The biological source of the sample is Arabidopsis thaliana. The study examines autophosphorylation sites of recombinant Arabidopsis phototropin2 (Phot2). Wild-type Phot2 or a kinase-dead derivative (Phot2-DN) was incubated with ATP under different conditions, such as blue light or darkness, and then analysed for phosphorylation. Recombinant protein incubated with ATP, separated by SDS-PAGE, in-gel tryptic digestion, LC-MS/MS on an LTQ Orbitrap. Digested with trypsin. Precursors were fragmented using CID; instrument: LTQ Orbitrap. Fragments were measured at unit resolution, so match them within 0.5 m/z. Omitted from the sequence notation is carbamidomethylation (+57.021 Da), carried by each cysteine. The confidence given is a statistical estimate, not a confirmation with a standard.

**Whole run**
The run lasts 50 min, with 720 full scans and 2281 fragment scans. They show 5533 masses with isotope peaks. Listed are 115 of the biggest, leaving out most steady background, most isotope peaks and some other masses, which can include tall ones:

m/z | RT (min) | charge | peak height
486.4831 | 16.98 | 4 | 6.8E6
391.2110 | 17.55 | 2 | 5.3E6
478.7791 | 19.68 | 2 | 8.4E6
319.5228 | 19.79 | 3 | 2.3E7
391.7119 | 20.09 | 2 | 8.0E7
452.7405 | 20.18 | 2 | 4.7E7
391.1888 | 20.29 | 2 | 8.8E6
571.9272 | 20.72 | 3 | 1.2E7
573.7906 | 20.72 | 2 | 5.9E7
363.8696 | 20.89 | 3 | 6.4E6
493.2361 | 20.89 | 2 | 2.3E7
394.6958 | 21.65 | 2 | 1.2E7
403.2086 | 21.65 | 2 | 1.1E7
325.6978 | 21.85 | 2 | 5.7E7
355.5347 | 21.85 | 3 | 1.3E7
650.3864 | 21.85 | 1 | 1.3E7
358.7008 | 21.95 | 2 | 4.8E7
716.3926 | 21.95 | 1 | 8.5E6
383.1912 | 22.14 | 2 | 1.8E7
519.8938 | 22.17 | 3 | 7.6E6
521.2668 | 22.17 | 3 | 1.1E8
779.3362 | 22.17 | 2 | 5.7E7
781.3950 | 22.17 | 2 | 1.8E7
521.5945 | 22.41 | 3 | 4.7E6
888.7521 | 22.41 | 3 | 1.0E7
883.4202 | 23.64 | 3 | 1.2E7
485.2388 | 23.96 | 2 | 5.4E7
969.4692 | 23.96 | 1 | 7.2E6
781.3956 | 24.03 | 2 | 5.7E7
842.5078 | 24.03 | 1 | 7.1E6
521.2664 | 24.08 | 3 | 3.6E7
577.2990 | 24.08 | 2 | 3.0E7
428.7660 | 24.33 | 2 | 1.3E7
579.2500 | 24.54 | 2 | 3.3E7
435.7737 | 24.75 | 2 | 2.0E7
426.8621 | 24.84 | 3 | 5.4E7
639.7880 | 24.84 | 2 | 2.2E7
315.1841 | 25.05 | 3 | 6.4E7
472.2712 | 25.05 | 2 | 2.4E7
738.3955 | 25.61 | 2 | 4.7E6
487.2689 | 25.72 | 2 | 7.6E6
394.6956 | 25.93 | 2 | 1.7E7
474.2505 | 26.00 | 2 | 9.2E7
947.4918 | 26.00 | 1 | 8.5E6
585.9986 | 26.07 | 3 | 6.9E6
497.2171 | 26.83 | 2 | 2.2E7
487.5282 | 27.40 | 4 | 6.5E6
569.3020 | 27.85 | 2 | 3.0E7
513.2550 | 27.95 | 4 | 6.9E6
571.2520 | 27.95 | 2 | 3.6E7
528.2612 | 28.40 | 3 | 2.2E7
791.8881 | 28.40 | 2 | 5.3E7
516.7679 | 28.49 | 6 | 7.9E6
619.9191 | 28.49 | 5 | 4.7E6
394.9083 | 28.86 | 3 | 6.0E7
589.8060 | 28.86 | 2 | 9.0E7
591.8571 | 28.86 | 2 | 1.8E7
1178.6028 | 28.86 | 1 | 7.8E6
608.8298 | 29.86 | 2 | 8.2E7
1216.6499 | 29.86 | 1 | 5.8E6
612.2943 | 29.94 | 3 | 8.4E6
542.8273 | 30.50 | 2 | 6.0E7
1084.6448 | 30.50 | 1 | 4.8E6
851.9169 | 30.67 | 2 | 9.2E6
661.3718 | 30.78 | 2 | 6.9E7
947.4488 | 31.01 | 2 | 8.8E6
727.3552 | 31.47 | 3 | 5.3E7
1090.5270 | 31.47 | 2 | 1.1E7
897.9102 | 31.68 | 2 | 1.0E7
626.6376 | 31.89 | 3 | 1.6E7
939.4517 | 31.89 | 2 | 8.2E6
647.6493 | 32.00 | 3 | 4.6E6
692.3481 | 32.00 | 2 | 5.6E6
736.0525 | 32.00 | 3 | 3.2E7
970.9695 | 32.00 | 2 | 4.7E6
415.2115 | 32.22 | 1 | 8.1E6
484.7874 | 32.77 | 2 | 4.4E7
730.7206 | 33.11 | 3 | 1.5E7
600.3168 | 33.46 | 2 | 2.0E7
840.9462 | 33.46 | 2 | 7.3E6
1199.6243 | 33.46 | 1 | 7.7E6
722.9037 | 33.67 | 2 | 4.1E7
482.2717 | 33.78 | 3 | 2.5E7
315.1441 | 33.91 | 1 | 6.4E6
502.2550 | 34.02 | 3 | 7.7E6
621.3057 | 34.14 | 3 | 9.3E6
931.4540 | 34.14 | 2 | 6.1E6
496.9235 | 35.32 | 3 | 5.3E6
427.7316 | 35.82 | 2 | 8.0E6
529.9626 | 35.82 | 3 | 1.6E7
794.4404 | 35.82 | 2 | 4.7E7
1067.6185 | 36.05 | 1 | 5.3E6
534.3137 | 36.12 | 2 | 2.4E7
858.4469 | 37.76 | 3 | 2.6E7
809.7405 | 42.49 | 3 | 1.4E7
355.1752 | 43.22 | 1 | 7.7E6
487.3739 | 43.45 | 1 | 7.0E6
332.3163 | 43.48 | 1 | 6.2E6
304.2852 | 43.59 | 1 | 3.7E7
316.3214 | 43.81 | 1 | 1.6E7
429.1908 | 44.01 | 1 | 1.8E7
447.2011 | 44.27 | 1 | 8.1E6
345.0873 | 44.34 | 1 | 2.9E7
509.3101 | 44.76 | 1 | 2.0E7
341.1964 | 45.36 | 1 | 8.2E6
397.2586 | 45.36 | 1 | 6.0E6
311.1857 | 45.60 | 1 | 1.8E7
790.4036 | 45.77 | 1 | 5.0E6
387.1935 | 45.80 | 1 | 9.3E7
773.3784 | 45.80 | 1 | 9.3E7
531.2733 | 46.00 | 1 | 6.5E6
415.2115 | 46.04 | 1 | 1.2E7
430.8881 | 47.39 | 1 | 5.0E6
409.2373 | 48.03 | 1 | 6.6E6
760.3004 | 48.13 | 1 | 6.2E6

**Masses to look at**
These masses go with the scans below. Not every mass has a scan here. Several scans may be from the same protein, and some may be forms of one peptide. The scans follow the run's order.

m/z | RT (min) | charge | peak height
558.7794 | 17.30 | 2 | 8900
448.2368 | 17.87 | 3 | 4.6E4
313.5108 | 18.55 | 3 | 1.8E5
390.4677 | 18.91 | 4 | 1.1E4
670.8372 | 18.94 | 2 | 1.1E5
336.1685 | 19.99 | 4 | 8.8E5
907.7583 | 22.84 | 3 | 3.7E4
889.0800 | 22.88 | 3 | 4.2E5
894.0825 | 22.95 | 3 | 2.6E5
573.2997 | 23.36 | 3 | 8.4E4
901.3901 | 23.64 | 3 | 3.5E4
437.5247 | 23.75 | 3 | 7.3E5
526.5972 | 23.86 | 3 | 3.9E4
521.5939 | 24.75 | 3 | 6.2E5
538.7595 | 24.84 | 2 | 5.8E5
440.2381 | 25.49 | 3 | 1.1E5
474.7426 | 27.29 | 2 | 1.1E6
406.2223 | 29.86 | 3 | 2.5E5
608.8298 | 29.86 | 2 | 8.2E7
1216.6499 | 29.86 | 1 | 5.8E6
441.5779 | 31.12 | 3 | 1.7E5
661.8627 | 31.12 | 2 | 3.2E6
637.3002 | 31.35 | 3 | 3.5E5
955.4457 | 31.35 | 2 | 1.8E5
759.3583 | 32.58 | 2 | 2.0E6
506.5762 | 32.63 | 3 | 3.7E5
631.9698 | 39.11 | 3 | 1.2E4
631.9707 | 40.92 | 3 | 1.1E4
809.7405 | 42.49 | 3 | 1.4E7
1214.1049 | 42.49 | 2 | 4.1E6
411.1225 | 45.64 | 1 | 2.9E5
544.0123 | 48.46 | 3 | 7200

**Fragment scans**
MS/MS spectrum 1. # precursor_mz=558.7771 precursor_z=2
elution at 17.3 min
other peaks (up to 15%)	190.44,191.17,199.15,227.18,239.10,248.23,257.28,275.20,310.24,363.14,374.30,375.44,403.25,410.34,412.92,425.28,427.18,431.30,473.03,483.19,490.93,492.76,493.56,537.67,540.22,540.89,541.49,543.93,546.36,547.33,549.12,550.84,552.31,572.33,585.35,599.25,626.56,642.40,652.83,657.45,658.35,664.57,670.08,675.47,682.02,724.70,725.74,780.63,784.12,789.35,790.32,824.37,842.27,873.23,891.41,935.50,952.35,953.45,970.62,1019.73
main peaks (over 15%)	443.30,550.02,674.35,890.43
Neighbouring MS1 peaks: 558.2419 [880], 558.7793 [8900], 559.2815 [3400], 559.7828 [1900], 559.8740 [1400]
Best hit: PETDQATVQK
Reliability: near certain, 99%
Other contenders: nothing close
From: Phototropin-2 (PHOT2, P93025)
Marked peaks: 199.15 a2; 227.18 b2; 257.28 y2-H2O; 275.20 y2; 310.24 b3-H2O; 374.30 y3; 425.28 b4-H2O; 443.30 b4; 546.36 y5; 550.02 prec-H2O²⁺; 642.40 b6; 657.45 y6-NH3; 674.35 y6; 675.47 y6+i; 789.35 y7; 790.32 y7+i; 824.37 b8-H2O; 890.43 y8; 891.41 y8+i; 952.35 b9-H2O; 970.62 b9

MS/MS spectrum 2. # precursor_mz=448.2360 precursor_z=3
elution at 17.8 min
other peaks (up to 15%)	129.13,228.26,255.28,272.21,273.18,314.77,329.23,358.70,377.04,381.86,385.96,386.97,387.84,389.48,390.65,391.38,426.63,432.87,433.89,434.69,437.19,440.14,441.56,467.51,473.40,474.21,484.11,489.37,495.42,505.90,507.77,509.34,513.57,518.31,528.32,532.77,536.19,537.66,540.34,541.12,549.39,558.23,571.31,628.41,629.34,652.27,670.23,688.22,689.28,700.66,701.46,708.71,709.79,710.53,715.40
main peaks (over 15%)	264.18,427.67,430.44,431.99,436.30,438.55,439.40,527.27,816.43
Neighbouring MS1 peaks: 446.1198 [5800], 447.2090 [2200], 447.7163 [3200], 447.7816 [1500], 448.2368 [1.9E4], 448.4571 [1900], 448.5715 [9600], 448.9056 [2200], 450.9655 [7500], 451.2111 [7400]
Best hit: VKPDSSTTPTPGR
Reliability: near certain, 98%
Other contenders: nothing close
From: Phototropin-2 (PHOT2, P93025)
Marked peaks: 228.26 b2; 264.18 b5²⁺ or y5²⁺; 314.77 y6²⁺; 329.23 y3; 430.44 y4; 527.27 y5 or b5; 549.39 y11-H2O²⁺; 558.23 y11²⁺; 628.41 y6; 715.40 b7; 816.43 y8 or b8

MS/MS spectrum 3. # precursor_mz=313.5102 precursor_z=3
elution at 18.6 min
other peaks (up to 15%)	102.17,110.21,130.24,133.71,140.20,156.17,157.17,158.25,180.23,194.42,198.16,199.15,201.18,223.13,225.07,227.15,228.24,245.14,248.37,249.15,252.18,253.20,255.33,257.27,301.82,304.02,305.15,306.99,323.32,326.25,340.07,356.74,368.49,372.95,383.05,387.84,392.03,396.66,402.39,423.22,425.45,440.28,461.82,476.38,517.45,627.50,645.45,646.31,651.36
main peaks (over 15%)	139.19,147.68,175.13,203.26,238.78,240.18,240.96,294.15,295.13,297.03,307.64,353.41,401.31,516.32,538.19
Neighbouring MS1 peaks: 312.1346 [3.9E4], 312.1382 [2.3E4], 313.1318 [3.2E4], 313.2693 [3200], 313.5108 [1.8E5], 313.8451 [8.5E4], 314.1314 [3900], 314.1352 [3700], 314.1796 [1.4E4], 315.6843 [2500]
Best hit: RHEDLLR
Reliability: near certain, 99%
Other contenders: nothing close
From: Phototropin-2 (PHOT2, P93025)
Marked peaks: 147.68 b2²⁺; 175.13 y1; 294.15 b2; 307.64 prec-H2O³⁺; 323.32 y5²⁺; 326.25 b5²⁺; 401.31 y3; 402.39 y3+i; 423.22 b3; 516.32 y4; 517.45 y4+i; 538.19 b4; 645.45 y5; 646.31 y5+i; 651.36 b5

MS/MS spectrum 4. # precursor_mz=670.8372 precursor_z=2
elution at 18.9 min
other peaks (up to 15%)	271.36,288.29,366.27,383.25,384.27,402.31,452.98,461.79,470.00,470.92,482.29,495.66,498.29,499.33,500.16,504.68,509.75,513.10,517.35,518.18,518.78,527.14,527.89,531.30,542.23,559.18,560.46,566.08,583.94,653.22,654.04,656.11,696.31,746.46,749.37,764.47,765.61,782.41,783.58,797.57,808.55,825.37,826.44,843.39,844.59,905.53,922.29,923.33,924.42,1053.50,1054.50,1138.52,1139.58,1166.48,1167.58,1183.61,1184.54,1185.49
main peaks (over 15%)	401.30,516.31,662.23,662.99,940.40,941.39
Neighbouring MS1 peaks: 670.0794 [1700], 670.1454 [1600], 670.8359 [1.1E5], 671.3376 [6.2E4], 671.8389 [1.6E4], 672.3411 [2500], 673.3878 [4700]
Compared with scan 3, this peptide measures about 402.15 Da heavier. Shared peaks include that scan's y3 and y4. Shifted by that mass: scan 3's b2 to 696.31 (b6 here), b3 to 825.37 (b7 here), b4 to 940.40 (b8 here), b5 to 1053.50 (b9 here).
Best hit: SSNNRHEDLLR
Reliability: near certain, 99%
Other contenders: nothing close
From: Phototropin-2 (PHOT2, P93025)
Marked peaks: 401.30 y3; 402.31 y3+i; 470.00 y7²⁺; 499.33 y4-NH3; 516.31 y4; 517.35 y4+i; 527.14 b9²⁺ or y8²⁺; 559.18 b5; 583.94 y9²⁺ or b10²⁺; 662.23 prec-H2O²⁺; 696.31 b6; 764.47 y6-H2O; 765.61 y6-H2O+i; 782.41 y6; 783.58 y6+i; 825.37 b7; 826.44 b7+i; 922.29 b8-H2O; 923.33 b8-NH3; 924.42 b8-NH3+i; 940.40 b8; 941.39 b8+i; 1053.50 b9; 1054.50 b9+i; 1166.48 b10 or y9

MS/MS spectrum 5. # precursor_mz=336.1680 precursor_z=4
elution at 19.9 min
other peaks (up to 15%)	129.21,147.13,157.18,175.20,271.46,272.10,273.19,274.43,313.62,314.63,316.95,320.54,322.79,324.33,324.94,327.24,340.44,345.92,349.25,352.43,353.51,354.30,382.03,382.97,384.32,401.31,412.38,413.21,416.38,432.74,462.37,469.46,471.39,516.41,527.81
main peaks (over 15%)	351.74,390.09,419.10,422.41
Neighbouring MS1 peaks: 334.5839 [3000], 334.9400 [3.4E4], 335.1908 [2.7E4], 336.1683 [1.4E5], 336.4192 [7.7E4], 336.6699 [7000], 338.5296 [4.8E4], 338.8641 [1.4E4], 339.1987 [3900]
Best hit: SSN(deam)NRHEDLLR
Reliability: toss-up, 50%
Other contenders: SSNN(deam)RHEDLLR (toss-up, 40%)
From: Phototropin-2 (PHOT2, P93025)
Marked peaks (first sequence): 147.13 a2; 351.74 y8³⁺; 390.09 y9³⁺ or b10³⁺; 401.31 y3; 413.21 y10-H2O³⁺ or b7²⁺; 419.10 y10³⁺; 471.39 b8²⁺

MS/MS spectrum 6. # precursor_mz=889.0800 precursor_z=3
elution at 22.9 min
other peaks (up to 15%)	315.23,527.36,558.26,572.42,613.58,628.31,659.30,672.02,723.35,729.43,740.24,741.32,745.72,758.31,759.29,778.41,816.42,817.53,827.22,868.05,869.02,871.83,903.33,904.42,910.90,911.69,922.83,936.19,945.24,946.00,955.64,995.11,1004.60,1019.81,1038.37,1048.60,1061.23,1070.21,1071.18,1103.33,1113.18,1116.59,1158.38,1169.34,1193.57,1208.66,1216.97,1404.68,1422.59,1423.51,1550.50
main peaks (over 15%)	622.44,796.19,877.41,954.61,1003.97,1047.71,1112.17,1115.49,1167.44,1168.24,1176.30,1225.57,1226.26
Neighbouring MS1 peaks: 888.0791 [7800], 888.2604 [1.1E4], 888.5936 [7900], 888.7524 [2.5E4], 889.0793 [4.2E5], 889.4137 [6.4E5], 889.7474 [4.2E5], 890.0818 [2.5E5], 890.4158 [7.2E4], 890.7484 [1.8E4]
Best hit: SQVQESVSN(deam)DTM(ox)VKPDSSTTPTPGR
Reliability: likely, 75%
Other contenders: another sequence or form (long shot, 25%)
From: Phototropin-2 (PHOT2, P93025), if the peptide is right
Marked peaks: 315.23 b3; 527.36 y5; 558.26 y11²⁺; 622.44 y12²⁺; 628.31 y6; 659.30 b6; 672.02 y13²⁺; 729.43 y7; 740.24 b7-H2O; 758.31 b7; 759.29 b7+i; 796.19 y15²⁺; 816.42 y8; 817.53 y23³⁺; 903.33 y9; 904.42 y9+i; 910.90 y17²⁺; 954.61 y18²⁺; 1003.97 y19²⁺; 1047.71 y20²⁺; 1070.21 b20²⁺; 1103.33 y21-H2O²⁺ or y21-NH3²⁺; 1112.17 y21²⁺; 1115.49 y11; 1116.59 y11+i; 1158.38 b11-H2O; 1167.44 y22-NH3²⁺ or y22-H2O²⁺; 1176.30 y22²⁺; 1208.66 b23-H2O²⁺; 1225.57 y23²⁺; 1422.59 b13; 1423.51 b13+i

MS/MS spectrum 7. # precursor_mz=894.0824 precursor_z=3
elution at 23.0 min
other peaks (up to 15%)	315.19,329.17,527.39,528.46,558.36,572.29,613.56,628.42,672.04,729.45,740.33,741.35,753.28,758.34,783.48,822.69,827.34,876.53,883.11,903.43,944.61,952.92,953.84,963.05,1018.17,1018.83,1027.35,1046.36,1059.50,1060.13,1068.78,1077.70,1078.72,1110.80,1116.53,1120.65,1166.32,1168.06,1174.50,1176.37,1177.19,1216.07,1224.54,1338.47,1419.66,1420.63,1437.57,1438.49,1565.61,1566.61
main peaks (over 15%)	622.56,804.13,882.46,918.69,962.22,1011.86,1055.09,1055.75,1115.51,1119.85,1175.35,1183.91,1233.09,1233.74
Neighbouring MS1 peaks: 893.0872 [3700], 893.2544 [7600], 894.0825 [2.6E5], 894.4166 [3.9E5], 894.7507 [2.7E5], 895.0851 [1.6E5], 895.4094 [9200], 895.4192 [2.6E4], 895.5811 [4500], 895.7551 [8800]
Against scan 2, this peptide measures about 1337.54 Da heavier. The peaks in common include scan 2's y3, y6 and y11²⁺. Shifted by that mass: that scan's b2 to 1565.61 (b14 here).
Best hit: SQVQESVSNDTM(diox)VKPDSSTTPTPGR
Reliability: very likely, 85%
Other contenders: another sequence or form (long shot, 15%)
From: Phototropin-2 (PHOT2, P93025)
Marked peaks: 315.19 b3; 329.17 y3; 527.39 y5; 528.46 y5+i; 558.36 y11²⁺; 572.29 b5; 622.56 y12²⁺; 628.42 y6; 672.04 y13²⁺; 729.45 y7; 740.33 b7-H2O; 753.28 y14²⁺; 758.34 b7; 804.13 y15²⁺; 822.69 y23³⁺ or b15-H2O²⁺; 827.34 b8-H2O; 903.43 y9; 918.69 y17²⁺; 952.92 y18-H2O²⁺; 962.22 y18²⁺; 1011.86 y19²⁺; 1055.09 y20²⁺; 1077.70 b20²⁺; 1110.80 y21-H2O²⁺ or y21-NH3²⁺; 1115.51 y11; 1116.53 y11+i; 1119.85 y21²⁺; 1174.50 y22-H2O²⁺; 1175.35 b11; 1176.37 b11+i; 1183.91 y22²⁺; 1216.07 b23-H2O²⁺; 1233.09 y23²⁺; 1338.47 b12; 1419.66 b13-H2O; 1437.57 b13; 1438.49 b13+i; 1565.61 b14; 1566.61 b14+i

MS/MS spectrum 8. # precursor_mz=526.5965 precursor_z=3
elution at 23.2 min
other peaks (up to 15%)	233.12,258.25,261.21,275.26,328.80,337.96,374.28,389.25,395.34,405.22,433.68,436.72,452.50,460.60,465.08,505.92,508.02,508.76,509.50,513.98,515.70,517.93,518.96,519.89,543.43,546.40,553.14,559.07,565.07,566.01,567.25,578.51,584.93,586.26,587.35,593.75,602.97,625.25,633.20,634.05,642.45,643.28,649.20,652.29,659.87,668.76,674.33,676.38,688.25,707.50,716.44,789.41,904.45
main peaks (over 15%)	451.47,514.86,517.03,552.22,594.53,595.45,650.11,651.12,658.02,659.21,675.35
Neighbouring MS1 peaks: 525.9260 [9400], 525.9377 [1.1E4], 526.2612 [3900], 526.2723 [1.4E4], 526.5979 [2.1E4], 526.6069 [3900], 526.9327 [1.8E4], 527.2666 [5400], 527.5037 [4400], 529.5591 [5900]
Relative to scan 1, the neutral mass is about 461.23 Da heavier. The peaks in common include scan 1's y2, y3, y5 and y6. Moved by the same mass: that scan's b2 to 688.25 (b6 here), b4 to 904.45 (b8 here).
Best hit: FLQGP(ox)ETDQATVQK
Reliability: likely, 70%
Other contenders: another sequence or form (long shot, 30%)
From: Phototropin-2 (PHOT2, P93025), if the peptide is right
Marked peaks: 233.12 a2; 261.21 b2; 275.26 y2; 374.28 y3; 389.25 b3; 508.02 b9-H2O²⁺; 517.03 b9²⁺; 546.40 y5; 552.22 b10²⁺; 593.75 b11-H2O²⁺; 595.45 y11²⁺; 659.21 y12²⁺; 674.33 y6; 688.25 b6; 904.45 b8

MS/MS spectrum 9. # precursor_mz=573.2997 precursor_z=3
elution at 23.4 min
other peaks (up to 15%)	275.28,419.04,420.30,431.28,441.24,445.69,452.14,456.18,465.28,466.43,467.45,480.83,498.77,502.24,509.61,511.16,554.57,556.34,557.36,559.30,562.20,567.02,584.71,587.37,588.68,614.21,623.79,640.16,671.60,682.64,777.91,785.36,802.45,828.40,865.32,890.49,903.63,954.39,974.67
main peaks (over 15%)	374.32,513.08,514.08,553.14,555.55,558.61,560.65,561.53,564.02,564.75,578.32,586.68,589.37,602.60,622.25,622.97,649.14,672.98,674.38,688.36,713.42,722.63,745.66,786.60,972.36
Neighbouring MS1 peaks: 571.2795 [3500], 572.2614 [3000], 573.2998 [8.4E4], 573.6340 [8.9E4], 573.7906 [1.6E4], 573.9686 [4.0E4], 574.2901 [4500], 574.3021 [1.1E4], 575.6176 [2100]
Relative to scan 1, this peptide measures about 601.34 Da heavier. Recurring here: that scan's y2, y3, y6 and y8. Shifted by that mass: that scan's b2 to 828.40 (b7 here).
Best hit: RFLQGPETDQATVQK
Reliability: near certain, 99%
Other contenders: nothing close
From: Phototropin-2 (PHOT2, P93025)
Marked peaks: 275.28 y2; 374.32 y3; 465.28 b8²⁺; 622.25 b11²⁺; 672.98 b12²⁺; 674.38 y6; 682.64 b6-NH3; 713.42 b13-H2O²⁺; 722.63 b13²⁺; 786.60 b14²⁺; 828.40 b7; 890.49 y8

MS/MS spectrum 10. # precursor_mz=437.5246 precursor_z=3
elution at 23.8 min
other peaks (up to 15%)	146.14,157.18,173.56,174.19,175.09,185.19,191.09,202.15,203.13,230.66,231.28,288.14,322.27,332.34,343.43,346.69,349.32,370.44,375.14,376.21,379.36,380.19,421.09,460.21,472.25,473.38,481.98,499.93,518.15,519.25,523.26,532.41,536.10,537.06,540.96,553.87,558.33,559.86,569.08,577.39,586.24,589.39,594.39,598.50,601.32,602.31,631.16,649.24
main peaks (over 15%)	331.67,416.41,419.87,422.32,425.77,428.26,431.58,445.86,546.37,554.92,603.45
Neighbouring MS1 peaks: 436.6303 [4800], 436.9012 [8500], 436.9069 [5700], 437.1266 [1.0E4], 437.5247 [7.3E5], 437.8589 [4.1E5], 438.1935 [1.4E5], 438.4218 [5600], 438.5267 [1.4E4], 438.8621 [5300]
Best hit: DSW(diox)DLSDRER
Reliability: very likely, 90%
Other contenders: nothing close
From: Phototropin-2 (PHOT2, P93025)
Marked peaks: 175.09 y1; 203.13 b2; 230.66 y3²⁺; 288.14 y4²⁺; 331.67 y5²⁺; 379.36 y6-H2O²⁺; 431.58 prec-H2O³⁺; 445.86 y7²⁺; 518.15 b4-H2O; 519.25 b4-H2O+i; 536.10 b4; 554.92 y8²⁺; 589.39 y9-H2O²⁺; 598.50 y9²⁺

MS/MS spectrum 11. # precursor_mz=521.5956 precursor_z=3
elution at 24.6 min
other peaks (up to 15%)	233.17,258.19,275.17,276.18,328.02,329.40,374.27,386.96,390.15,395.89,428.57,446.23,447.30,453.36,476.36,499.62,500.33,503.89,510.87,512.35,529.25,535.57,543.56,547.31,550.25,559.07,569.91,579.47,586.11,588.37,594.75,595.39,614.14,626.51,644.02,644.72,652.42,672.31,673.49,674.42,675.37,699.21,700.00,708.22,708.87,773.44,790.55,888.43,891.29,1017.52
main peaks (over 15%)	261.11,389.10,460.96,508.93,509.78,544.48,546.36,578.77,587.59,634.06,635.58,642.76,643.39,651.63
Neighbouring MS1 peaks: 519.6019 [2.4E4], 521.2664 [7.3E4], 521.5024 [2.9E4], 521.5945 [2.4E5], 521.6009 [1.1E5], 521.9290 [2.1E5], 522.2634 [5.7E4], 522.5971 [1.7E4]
Best hit: FLQGPETDQ(deam)ATVQK
Reliability: toss-up, 45%
Other contenders: FLQGPETDQATVQ(deam)K (toss-up, 45%)
From: Phototropin-2 (PHOT2, P93025)
Marked peaks (first sequence): 233.17 a2; 261.11 b2; 275.17 y2; 374.27 y3; 389.10 b3; 390.15 b3+i; 395.89 y7²⁺; 446.23 b4 or y8²⁺; 500.33 b9-H2O²⁺; 529.25 y5-NH3; 546.36 y5; 578.77 y11-H2O²⁺; 587.59 y11²⁺; 595.39 b11²⁺; 642.76 y12-H2O²⁺; 651.63 y12²⁺; 672.31 b6; 673.49 b6+i; 675.37 y6; 700.00 b13-H2O²⁺ or y13-NH3²⁺; 773.44 b7; 888.43 b8; 1017.52 b9

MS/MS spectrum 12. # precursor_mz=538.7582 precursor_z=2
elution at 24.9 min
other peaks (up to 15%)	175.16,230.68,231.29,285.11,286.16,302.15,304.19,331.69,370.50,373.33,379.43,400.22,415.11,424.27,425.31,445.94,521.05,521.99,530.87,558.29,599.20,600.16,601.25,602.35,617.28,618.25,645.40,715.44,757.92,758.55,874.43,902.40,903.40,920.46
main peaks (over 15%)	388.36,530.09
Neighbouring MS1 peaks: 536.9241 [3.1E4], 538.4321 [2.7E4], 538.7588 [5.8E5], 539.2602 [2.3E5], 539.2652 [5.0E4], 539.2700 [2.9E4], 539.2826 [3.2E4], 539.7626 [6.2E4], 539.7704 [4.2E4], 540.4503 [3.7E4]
Best hit: WDLSDRER
Reliability: near certain, 99%
Other contenders: nothing close
From: Phototropin-2 (PHOT2, P93025)
Marked peaks: 175.16 y1; 285.11 b2-NH3; 286.16 y2-H2O; 302.15 b2; 304.19 y2; 388.36 y6²⁺; 415.11 b3; 530.09 prec-H2O²⁺; 617.28 b5; 618.25 b5+i; 645.40 y5-NH3; 758.55 y6-NH3; 902.40 b7; 903.40 b7+i

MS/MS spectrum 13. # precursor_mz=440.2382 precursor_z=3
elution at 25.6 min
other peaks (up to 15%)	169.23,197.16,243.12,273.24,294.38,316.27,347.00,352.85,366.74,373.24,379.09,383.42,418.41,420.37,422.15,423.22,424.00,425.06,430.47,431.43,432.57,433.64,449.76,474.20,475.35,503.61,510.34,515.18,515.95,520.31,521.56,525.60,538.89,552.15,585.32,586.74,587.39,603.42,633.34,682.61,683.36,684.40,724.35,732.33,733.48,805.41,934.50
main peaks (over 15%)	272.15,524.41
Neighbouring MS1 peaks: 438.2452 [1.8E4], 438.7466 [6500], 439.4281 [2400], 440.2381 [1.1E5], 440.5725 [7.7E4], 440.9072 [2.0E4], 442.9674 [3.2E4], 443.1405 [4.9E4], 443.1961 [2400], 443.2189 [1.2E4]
Best hit: IEKN(deam)FVISDPR
Reliability: very likely, 95%
Other contenders: nothing close
From: Phototropin-2 (PHOT2, P93025)
Marked peaks: 272.15 y2; 294.38 y5²⁺; 366.74 b6²⁺; 423.22 b7²⁺; 474.20 y4; 475.35 y4+i; 524.41 b9²⁺; 538.89 y9²⁺; 587.39 y5; 732.33 b6; 733.48 b6+i

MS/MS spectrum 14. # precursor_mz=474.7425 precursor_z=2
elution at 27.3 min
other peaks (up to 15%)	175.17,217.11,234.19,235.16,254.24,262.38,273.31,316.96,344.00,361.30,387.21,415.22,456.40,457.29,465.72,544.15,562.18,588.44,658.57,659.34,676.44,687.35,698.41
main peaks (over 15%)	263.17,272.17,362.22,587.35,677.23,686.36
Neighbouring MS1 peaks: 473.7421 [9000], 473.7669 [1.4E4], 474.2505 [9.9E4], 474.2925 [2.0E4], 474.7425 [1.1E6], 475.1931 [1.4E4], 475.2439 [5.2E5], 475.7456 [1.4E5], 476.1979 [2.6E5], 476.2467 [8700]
Against scan 13, the neutral mass is about 370.22 Da lighter. Shared peaks include scan 13's y2 and y5. Shifted by that mass: scan 13's b6 to 362.22 (b3 here).
Best hit: N(deam)FVISDPR
Reliability: near certain, 98%
Other contenders: nothing close
From: Phototropin-2 (PHOT2, P93025)
Marked peaks: 175.17 y1; 235.16 a2; 263.17 b2; 272.17 y2; 362.22 b3; 387.21 y3; 465.72 prec-H2O²⁺; 544.15 b5-H2O; 562.18 b5; 587.35 y5; 588.44 y5+i; 659.34 b6-H2O; 677.23 b6; 686.36 y6; 687.35 y6+i

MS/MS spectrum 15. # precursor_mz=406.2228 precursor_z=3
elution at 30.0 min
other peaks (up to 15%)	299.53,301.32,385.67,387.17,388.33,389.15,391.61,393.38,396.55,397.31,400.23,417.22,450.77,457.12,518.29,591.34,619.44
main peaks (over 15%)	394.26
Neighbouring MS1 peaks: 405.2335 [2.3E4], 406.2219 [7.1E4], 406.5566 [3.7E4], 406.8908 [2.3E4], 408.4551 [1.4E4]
Best hit: QGIDLATTLER
Reliability: very likely, 90%
Other contenders: nothing close
From: Phototropin-2 (PHOT2, P93025)
Marked peaks: 391.61 b8-H2O²⁺; 393.38 y7-H2O²⁺

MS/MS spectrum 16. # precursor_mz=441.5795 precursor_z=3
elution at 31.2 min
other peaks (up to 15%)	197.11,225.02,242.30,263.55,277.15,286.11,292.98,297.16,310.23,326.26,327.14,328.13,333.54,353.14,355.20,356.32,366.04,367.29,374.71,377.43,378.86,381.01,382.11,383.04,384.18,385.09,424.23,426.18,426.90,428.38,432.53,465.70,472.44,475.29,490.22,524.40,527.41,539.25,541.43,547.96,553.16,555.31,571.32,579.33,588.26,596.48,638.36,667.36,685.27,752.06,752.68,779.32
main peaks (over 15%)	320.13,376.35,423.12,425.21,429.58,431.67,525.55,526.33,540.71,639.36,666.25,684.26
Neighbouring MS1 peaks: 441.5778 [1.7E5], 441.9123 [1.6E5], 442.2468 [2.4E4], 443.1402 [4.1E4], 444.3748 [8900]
Best hit: EITVQLIN(deam)YTK
Reliability: very likely, 95%
Other contenders: nothing close
From: Phototropin-2 (PHOT2, P93025)
Marked peaks: 286.11 b5²⁺; 320.13 y5²⁺; 326.26 b3-H2O; 376.35 y6²⁺; 425.21 b4-H2O; 426.18 b4-H2O+i; 490.22 y8²⁺; 526.33 y4; 527.41 y4+i; 540.71 y9²⁺; 571.32 b5; 639.36 y5; 684.26 b6; 685.27 b6+i

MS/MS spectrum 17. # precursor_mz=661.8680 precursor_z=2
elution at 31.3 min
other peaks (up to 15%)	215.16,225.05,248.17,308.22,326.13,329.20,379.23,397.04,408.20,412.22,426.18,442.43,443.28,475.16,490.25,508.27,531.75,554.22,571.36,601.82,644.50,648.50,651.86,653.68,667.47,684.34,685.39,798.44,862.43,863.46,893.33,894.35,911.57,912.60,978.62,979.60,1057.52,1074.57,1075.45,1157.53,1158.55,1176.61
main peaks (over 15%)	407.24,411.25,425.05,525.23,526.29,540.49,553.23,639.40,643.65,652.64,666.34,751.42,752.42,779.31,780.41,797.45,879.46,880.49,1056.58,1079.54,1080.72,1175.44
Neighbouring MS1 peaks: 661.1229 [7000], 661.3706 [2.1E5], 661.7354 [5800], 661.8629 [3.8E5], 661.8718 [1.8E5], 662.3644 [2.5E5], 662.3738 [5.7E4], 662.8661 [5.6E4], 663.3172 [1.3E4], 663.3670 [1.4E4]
Best hit: EITVQLIN(deam)YTK
Reliability: toss-up, 50%
Other contenders: EITVQLINYTK via the M+1 peak (toss-up, 40%); another sequence or form (long shot, 10%)
From: Phototropin-2 (PHOT2, P93025)
Marked peaks (first sequence): 215.16 a2; 225.05 b2-H2O; 248.17 y2; 326.13 b3-H2O; 411.25 y3; 412.22 y3+i; 443.28 b4; 490.25 y8²⁺; 508.27 y4-H2O; 526.29 y4; 553.23 b5-H2O; 571.36 b5; 639.40 y5; 652.64 prec-H2O²⁺; 666.34 b6-H2O; 684.34 b6; 685.39 b6+i; 752.42 y6; 797.45 b7; 798.44 b7+i; 862.43 y7-H2O; 880.49 y7

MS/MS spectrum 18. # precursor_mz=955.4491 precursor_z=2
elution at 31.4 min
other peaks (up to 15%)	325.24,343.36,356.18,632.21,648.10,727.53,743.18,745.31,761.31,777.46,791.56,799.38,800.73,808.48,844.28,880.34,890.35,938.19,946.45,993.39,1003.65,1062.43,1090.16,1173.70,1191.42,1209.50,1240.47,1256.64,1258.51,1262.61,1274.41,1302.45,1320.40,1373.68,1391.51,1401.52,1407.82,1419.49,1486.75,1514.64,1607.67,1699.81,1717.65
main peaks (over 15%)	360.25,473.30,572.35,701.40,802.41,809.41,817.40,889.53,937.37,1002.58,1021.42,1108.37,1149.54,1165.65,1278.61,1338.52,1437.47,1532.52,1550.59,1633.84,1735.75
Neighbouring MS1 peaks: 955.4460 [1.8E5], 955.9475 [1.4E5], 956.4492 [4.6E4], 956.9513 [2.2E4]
Best hit: M(ox)EPEELM(diox)LSTEVIGQR
Reliability: very likely, 90%
Other contenders: nothing close
From: Phototropin-2 (PHOT2, P93025)
Marked peaks: 343.36 y3-NH3; 356.18 b3-H2O; 360.25 y3; 473.30 y4; 572.35 y5; 632.21 b5; 701.40 y6; 745.31 b6; 802.41 y7; 808.48 y14-H2O²⁺; 817.40 y14²⁺; 880.34 a7; 889.53 y8; 946.45 prec-H2O²⁺; 993.39 a8; 1002.58 y9; 1003.65 y9+i; 1021.42 b8; 1108.37 b9; 1165.65 y10; 1191.42 b10-H2O; 1209.50 b10; 1278.61 y11; 1320.40 b11-H2O; 1338.52 b11; 1407.82 y12; 1419.49 b12-H2O; 1437.47 b12; 1550.59 b13; 1607.67 b14; 1633.84 y14; 1717.65 b15-H2O; 1735.75 b15

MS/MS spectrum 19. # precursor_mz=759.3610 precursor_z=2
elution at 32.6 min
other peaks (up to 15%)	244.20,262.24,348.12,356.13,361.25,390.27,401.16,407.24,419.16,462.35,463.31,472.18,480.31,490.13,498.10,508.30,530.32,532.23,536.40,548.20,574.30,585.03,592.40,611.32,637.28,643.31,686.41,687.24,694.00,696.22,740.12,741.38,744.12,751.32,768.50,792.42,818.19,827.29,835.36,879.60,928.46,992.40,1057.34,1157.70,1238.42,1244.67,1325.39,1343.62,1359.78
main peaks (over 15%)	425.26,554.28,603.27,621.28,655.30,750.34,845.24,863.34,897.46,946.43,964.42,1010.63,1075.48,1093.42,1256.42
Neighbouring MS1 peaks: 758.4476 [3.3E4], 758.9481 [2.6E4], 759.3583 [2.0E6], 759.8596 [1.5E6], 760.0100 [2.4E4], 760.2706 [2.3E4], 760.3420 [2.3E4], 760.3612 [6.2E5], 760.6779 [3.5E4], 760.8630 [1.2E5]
Best hit: ASDSFLELTEYSR
Reliability: near certain, 99%
Other contenders: nothing close
From: Phototropin-2 (PHOT2, P93025) (or a close relative)
Marked peaks: 262.24 y2; 361.25 b4; 407.24 y3-H2O; 425.26 y3; 490.13 b5-H2O; 508.30 b5; 536.40 y4-H2O; 554.28 y4; 603.27 b6-H2O; 621.28 b6; 637.28 y5-H2O; 655.30 y5; 768.50 y6; 835.36 a8; 845.24 b8-H2O; 863.34 b8; 879.60 y7-H2O; 897.46 y7; 946.43 b9-H2O; 964.42 b9; 992.40 y8-H2O; 1010.63 y8; 1075.48 b10-H2O; 1093.42 b10; 1157.70 y9; 1238.42 b11-H2O; 1244.67 y10; 1256.42 b11; 1343.62 b12; 1359.78 y11

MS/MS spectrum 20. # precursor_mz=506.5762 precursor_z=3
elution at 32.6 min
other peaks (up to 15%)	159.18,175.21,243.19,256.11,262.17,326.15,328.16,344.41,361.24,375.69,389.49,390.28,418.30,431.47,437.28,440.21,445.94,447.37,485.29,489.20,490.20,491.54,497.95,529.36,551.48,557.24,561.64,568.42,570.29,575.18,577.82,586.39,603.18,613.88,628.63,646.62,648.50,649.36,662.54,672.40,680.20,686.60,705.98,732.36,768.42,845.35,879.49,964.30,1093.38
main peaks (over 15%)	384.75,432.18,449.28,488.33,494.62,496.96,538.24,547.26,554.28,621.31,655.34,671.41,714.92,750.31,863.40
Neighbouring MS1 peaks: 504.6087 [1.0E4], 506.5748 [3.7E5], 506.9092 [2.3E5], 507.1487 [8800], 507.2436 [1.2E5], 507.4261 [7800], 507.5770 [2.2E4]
Same neutral mass as scan 19, in a different charge state and at about the same time. Shared peaks include scan 19's b4, b6, b8, y2, y4, y5 and y6.
Best hit: ASDSFLELTEYSR
Reliability: near certain, 99%
Other contenders: nothing close
From: Phototropin-2 (PHOT2, P93025) (or a close relative)
Marked peaks: 159.18 b2; 175.21 y1; 256.11 b3-H2O; 262.17 y2; 328.16 y5²⁺; 361.24 b4; 384.75 y6²⁺; 432.18 b8²⁺; 440.21 y7-H2O²⁺; 449.28 y7²⁺; 496.96 y8-H2O²⁺; 538.24 b10-H2O²⁺; 547.26 b10²⁺; 554.28 y4; 570.29 y9-H2O²⁺; 613.88 y10-H2O²⁺; 621.31 b6; 655.34 y5; 671.41 y11-H2O²⁺; 714.92 y12-H2O²⁺; 732.36 b7-H2O; 750.31 b7; 768.42 y6; 863.40 b8

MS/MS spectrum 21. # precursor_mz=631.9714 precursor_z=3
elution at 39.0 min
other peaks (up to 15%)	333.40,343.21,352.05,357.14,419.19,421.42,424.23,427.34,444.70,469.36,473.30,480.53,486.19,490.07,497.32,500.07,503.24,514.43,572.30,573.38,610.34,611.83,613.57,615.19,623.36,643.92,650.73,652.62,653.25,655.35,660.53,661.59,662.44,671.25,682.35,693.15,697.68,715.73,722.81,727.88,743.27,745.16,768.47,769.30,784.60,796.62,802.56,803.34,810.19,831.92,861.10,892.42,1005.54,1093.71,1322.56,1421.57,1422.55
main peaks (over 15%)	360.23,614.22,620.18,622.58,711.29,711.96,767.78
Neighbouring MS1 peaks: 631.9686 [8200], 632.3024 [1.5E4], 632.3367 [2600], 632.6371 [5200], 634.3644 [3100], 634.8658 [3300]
Against scan 18, the neutral mass is about 15.99 Da lighter. Shared peaks include that scan's y3, y4, y5 and y7. Moved by the same mass: that scan's b8 to 1005.54, b11 to 1322.56, b12 to 1421.57.
Best hit: M(ox)EPEELM(ox)LSTEVIGQR
Reliability: toss-up, 60%
Other contenders: MEP(ox)EELM(ox)LSTEVIGQR (long shot, 15%); another sequence or form (long shot, 25%)
From: Phototropin-2 (PHOT2, P93025), if the peptide is right
Marked peaks (first sequence): 343.21 y3-NH3; 360.23 y3; 473.30 y4; 503.24 b4; 572.30 y5; 573.38 y5+i; 614.22 b5-H2O; 615.19 b5-H2O+i; 711.29 b12²⁺; 767.78 b13²⁺; 802.56 y7; 892.42 b7; 1005.54 b8; 1322.56 b11; 1421.57 b12; 1422.55 b12+i

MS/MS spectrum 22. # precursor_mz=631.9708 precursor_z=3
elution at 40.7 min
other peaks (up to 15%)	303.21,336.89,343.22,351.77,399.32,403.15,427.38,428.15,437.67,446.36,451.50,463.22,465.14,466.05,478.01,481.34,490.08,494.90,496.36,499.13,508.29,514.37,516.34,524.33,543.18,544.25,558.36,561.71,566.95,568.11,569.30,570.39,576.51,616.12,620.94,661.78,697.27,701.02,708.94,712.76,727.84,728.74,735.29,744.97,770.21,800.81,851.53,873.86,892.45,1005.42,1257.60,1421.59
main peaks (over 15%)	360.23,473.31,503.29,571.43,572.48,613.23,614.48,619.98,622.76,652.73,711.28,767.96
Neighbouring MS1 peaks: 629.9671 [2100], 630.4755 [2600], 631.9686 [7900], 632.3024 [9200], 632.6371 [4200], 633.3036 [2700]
Against scan 18, the neutral mass is about 15.99 Da lighter. The peaks in common include scan 18's y3, y4 and y5. Shifted by that mass: scan 18's b8 to 1005.42, b12 to 1421.59.
Best hit: M(ox)EPEELM(ox)LSTEVIGQR
Reliability: near certain, 98%
Other contenders: nothing close
From: Phototropin-2 (PHOT2, P93025)
Marked peaks: 303.21 y2; 343.22 y3-NH3; 360.23 y3; 473.31 y4; 503.29 b4 or b8²⁺; 572.48 y5; 652.73 b11-H2O²⁺; 661.78 b11²⁺; 711.28 b12²⁺; 767.96 b13²⁺; 851.53 b15-H2O²⁺; 873.86 y15²⁺; 892.45 b7; 1005.42 b8; 1421.59 b12

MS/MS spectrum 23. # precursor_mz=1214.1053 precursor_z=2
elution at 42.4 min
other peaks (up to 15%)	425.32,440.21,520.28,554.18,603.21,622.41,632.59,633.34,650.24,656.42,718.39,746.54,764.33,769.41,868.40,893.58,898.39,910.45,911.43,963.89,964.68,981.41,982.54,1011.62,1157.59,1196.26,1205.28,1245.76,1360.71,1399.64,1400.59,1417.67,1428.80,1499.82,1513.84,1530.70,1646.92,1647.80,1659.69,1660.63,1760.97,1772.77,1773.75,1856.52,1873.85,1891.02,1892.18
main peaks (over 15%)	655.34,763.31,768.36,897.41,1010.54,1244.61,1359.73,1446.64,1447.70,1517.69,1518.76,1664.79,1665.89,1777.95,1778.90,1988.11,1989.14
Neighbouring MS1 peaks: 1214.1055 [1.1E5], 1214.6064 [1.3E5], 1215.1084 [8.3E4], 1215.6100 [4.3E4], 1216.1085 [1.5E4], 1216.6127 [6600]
Compared with scan 19, this peptide measures about 909.49 Da heavier. Shared peaks include scan 19's y4, y5, y6, y7, y8, y9, y10 and y11. Shifted by that mass: scan 19's b5 to 1417.67 (b13 here), b6 to 1530.70 (b14 here), b8 to 1772.77 (b16 here).
Best hit: LPDNPIIFASDSFLELTEYSR
Reliability: near certain, 99%
Other contenders: nothing close
From: Phototropin-2 (PHOT2, P93025) (or a close relative)
Marked peaks: 425.32 y3; 440.21 b4; 520.28 b5-NH3; 554.18 y4; 622.41 a6; 633.34 b6-NH3; 650.24 b6; 655.34 y5; 656.42 y5+i; 746.54 b7-NH3; 763.31 b7; 764.33 b7+i; 768.36 y6; 769.41 y6+i; 893.58 b8-NH3; 897.41 y7; 898.39 y7+i; 910.45 b8; 911.43 b8+i; 981.41 b9; 982.54 b9+i; 1010.54 y8; 1011.62 y8+i; 1157.59 y9; 1205.28 prec-H2O²⁺; 1244.61 y10; 1245.76 y10+i; 1359.73 y11; 1360.71 y11+i; 1399.64 b13-H2O; 1417.67 b13; 1428.80 y12-H2O; 1446.64 y12; 1447.70 y12+i; 1499.82 y13-H2O; 1513.84 b14-NH3; 1517.69 y13; 1518.76 y13+i; 1530.70 b14; 1646.92 y14-H2O; 1659.69 b15; 1660.63 b15+i; 1664.79 y14; 1665.89 y14+i; 1772.77 b16; 1773.75 b16+i; 1777.95 y15; 1778.90 y15+i; 1891.02 y16; 1892.18 y16+i; 1988.11 y17; 1989.14 y17+i

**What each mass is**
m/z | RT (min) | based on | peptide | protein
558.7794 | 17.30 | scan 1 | PETDQATVQK | PHOT2
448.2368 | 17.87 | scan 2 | VKPDSSTTPTPGR | PHOT2
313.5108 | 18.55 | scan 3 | RHEDLLR | PHOT2
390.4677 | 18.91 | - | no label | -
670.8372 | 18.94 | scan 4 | SSNNRHEDLLR | PHOT2
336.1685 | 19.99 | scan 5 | SSN(deam)NRHEDLLR (site uncertain) | PHOT2
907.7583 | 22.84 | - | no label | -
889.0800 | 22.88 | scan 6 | SQVQESVSN(deam)DTM(ox)VKPDSSTTPTPGR (uncertain) | PHOT2, if the peptide is right
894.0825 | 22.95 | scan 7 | SQVQESVSNDTM(diox)VKPDSSTTPTPGR | PHOT2
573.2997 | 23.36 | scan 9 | RFLQGPETDQATVQK | PHOT2
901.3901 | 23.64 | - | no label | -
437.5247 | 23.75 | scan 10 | DSW(diox)DLSDRER | PHOT2
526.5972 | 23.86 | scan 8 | FLQGP(ox)ETDQATVQK (uncertain) | PHOT2, if the peptide is right
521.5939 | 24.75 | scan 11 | FLQGPETDQ(deam)ATVQK (site uncertain) | PHOT2
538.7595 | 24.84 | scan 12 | WDLSDRER | PHOT2
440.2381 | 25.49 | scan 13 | IEKN(deam)FVISDPR | PHOT2
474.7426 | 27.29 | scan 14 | N(deam)FVISDPR | PHOT2
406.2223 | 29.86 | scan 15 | QGIDLATTLER | PHOT2
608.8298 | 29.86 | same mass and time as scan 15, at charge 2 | QGIDLATTLER | PHOT2
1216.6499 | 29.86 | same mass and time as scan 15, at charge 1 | QGIDLATTLER | PHOT2
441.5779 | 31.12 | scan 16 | EITVQLIN(deam)YTK | PHOT2
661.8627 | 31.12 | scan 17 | EITVQLIN(deam)YTK (uncertain) | PHOT2
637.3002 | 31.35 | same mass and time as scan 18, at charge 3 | M(ox)EPEELM(diox)LSTEVIGQR | PHOT2
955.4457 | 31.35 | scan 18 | M(ox)EPEELM(diox)LSTEVIGQR | PHOT2
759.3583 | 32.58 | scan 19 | ASDSFLELTEYSR | PHOT2 (or a close relative)
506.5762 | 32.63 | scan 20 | ASDSFLELTEYSR | PHOT2 (or a close relative)
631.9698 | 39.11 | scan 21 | M(ox)EPEELM(ox)LSTEVIGQR (uncertain) | PHOT2, if the peptide is right
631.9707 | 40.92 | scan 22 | M(ox)EPEELM(ox)LSTEVIGQR | PHOT2
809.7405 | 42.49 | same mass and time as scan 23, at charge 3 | LPDNPIIFASDSFLELTEYSR | PHOT2 (or a close relative)
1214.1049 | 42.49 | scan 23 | LPDNPIIFASDSFLELTEYSR | PHOT2 (or a close relative)
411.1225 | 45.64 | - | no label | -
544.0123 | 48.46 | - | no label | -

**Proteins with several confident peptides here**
- Scans 1, 2, 3, 4, 5, 7, 9, 10, 11, 12, 13, 14, 15, 16, 17, 18, 19, 20, 22 and 23: 16 peptides of Phototropin-2 (PHOT2, P93025). These scans cover residues 284-308, 336-372, 376-418, 427-441 and 451-461 of its 915 residues. 2 of the peptides could also come from a close relative. Scans 6, 8 and 21 may belong here too.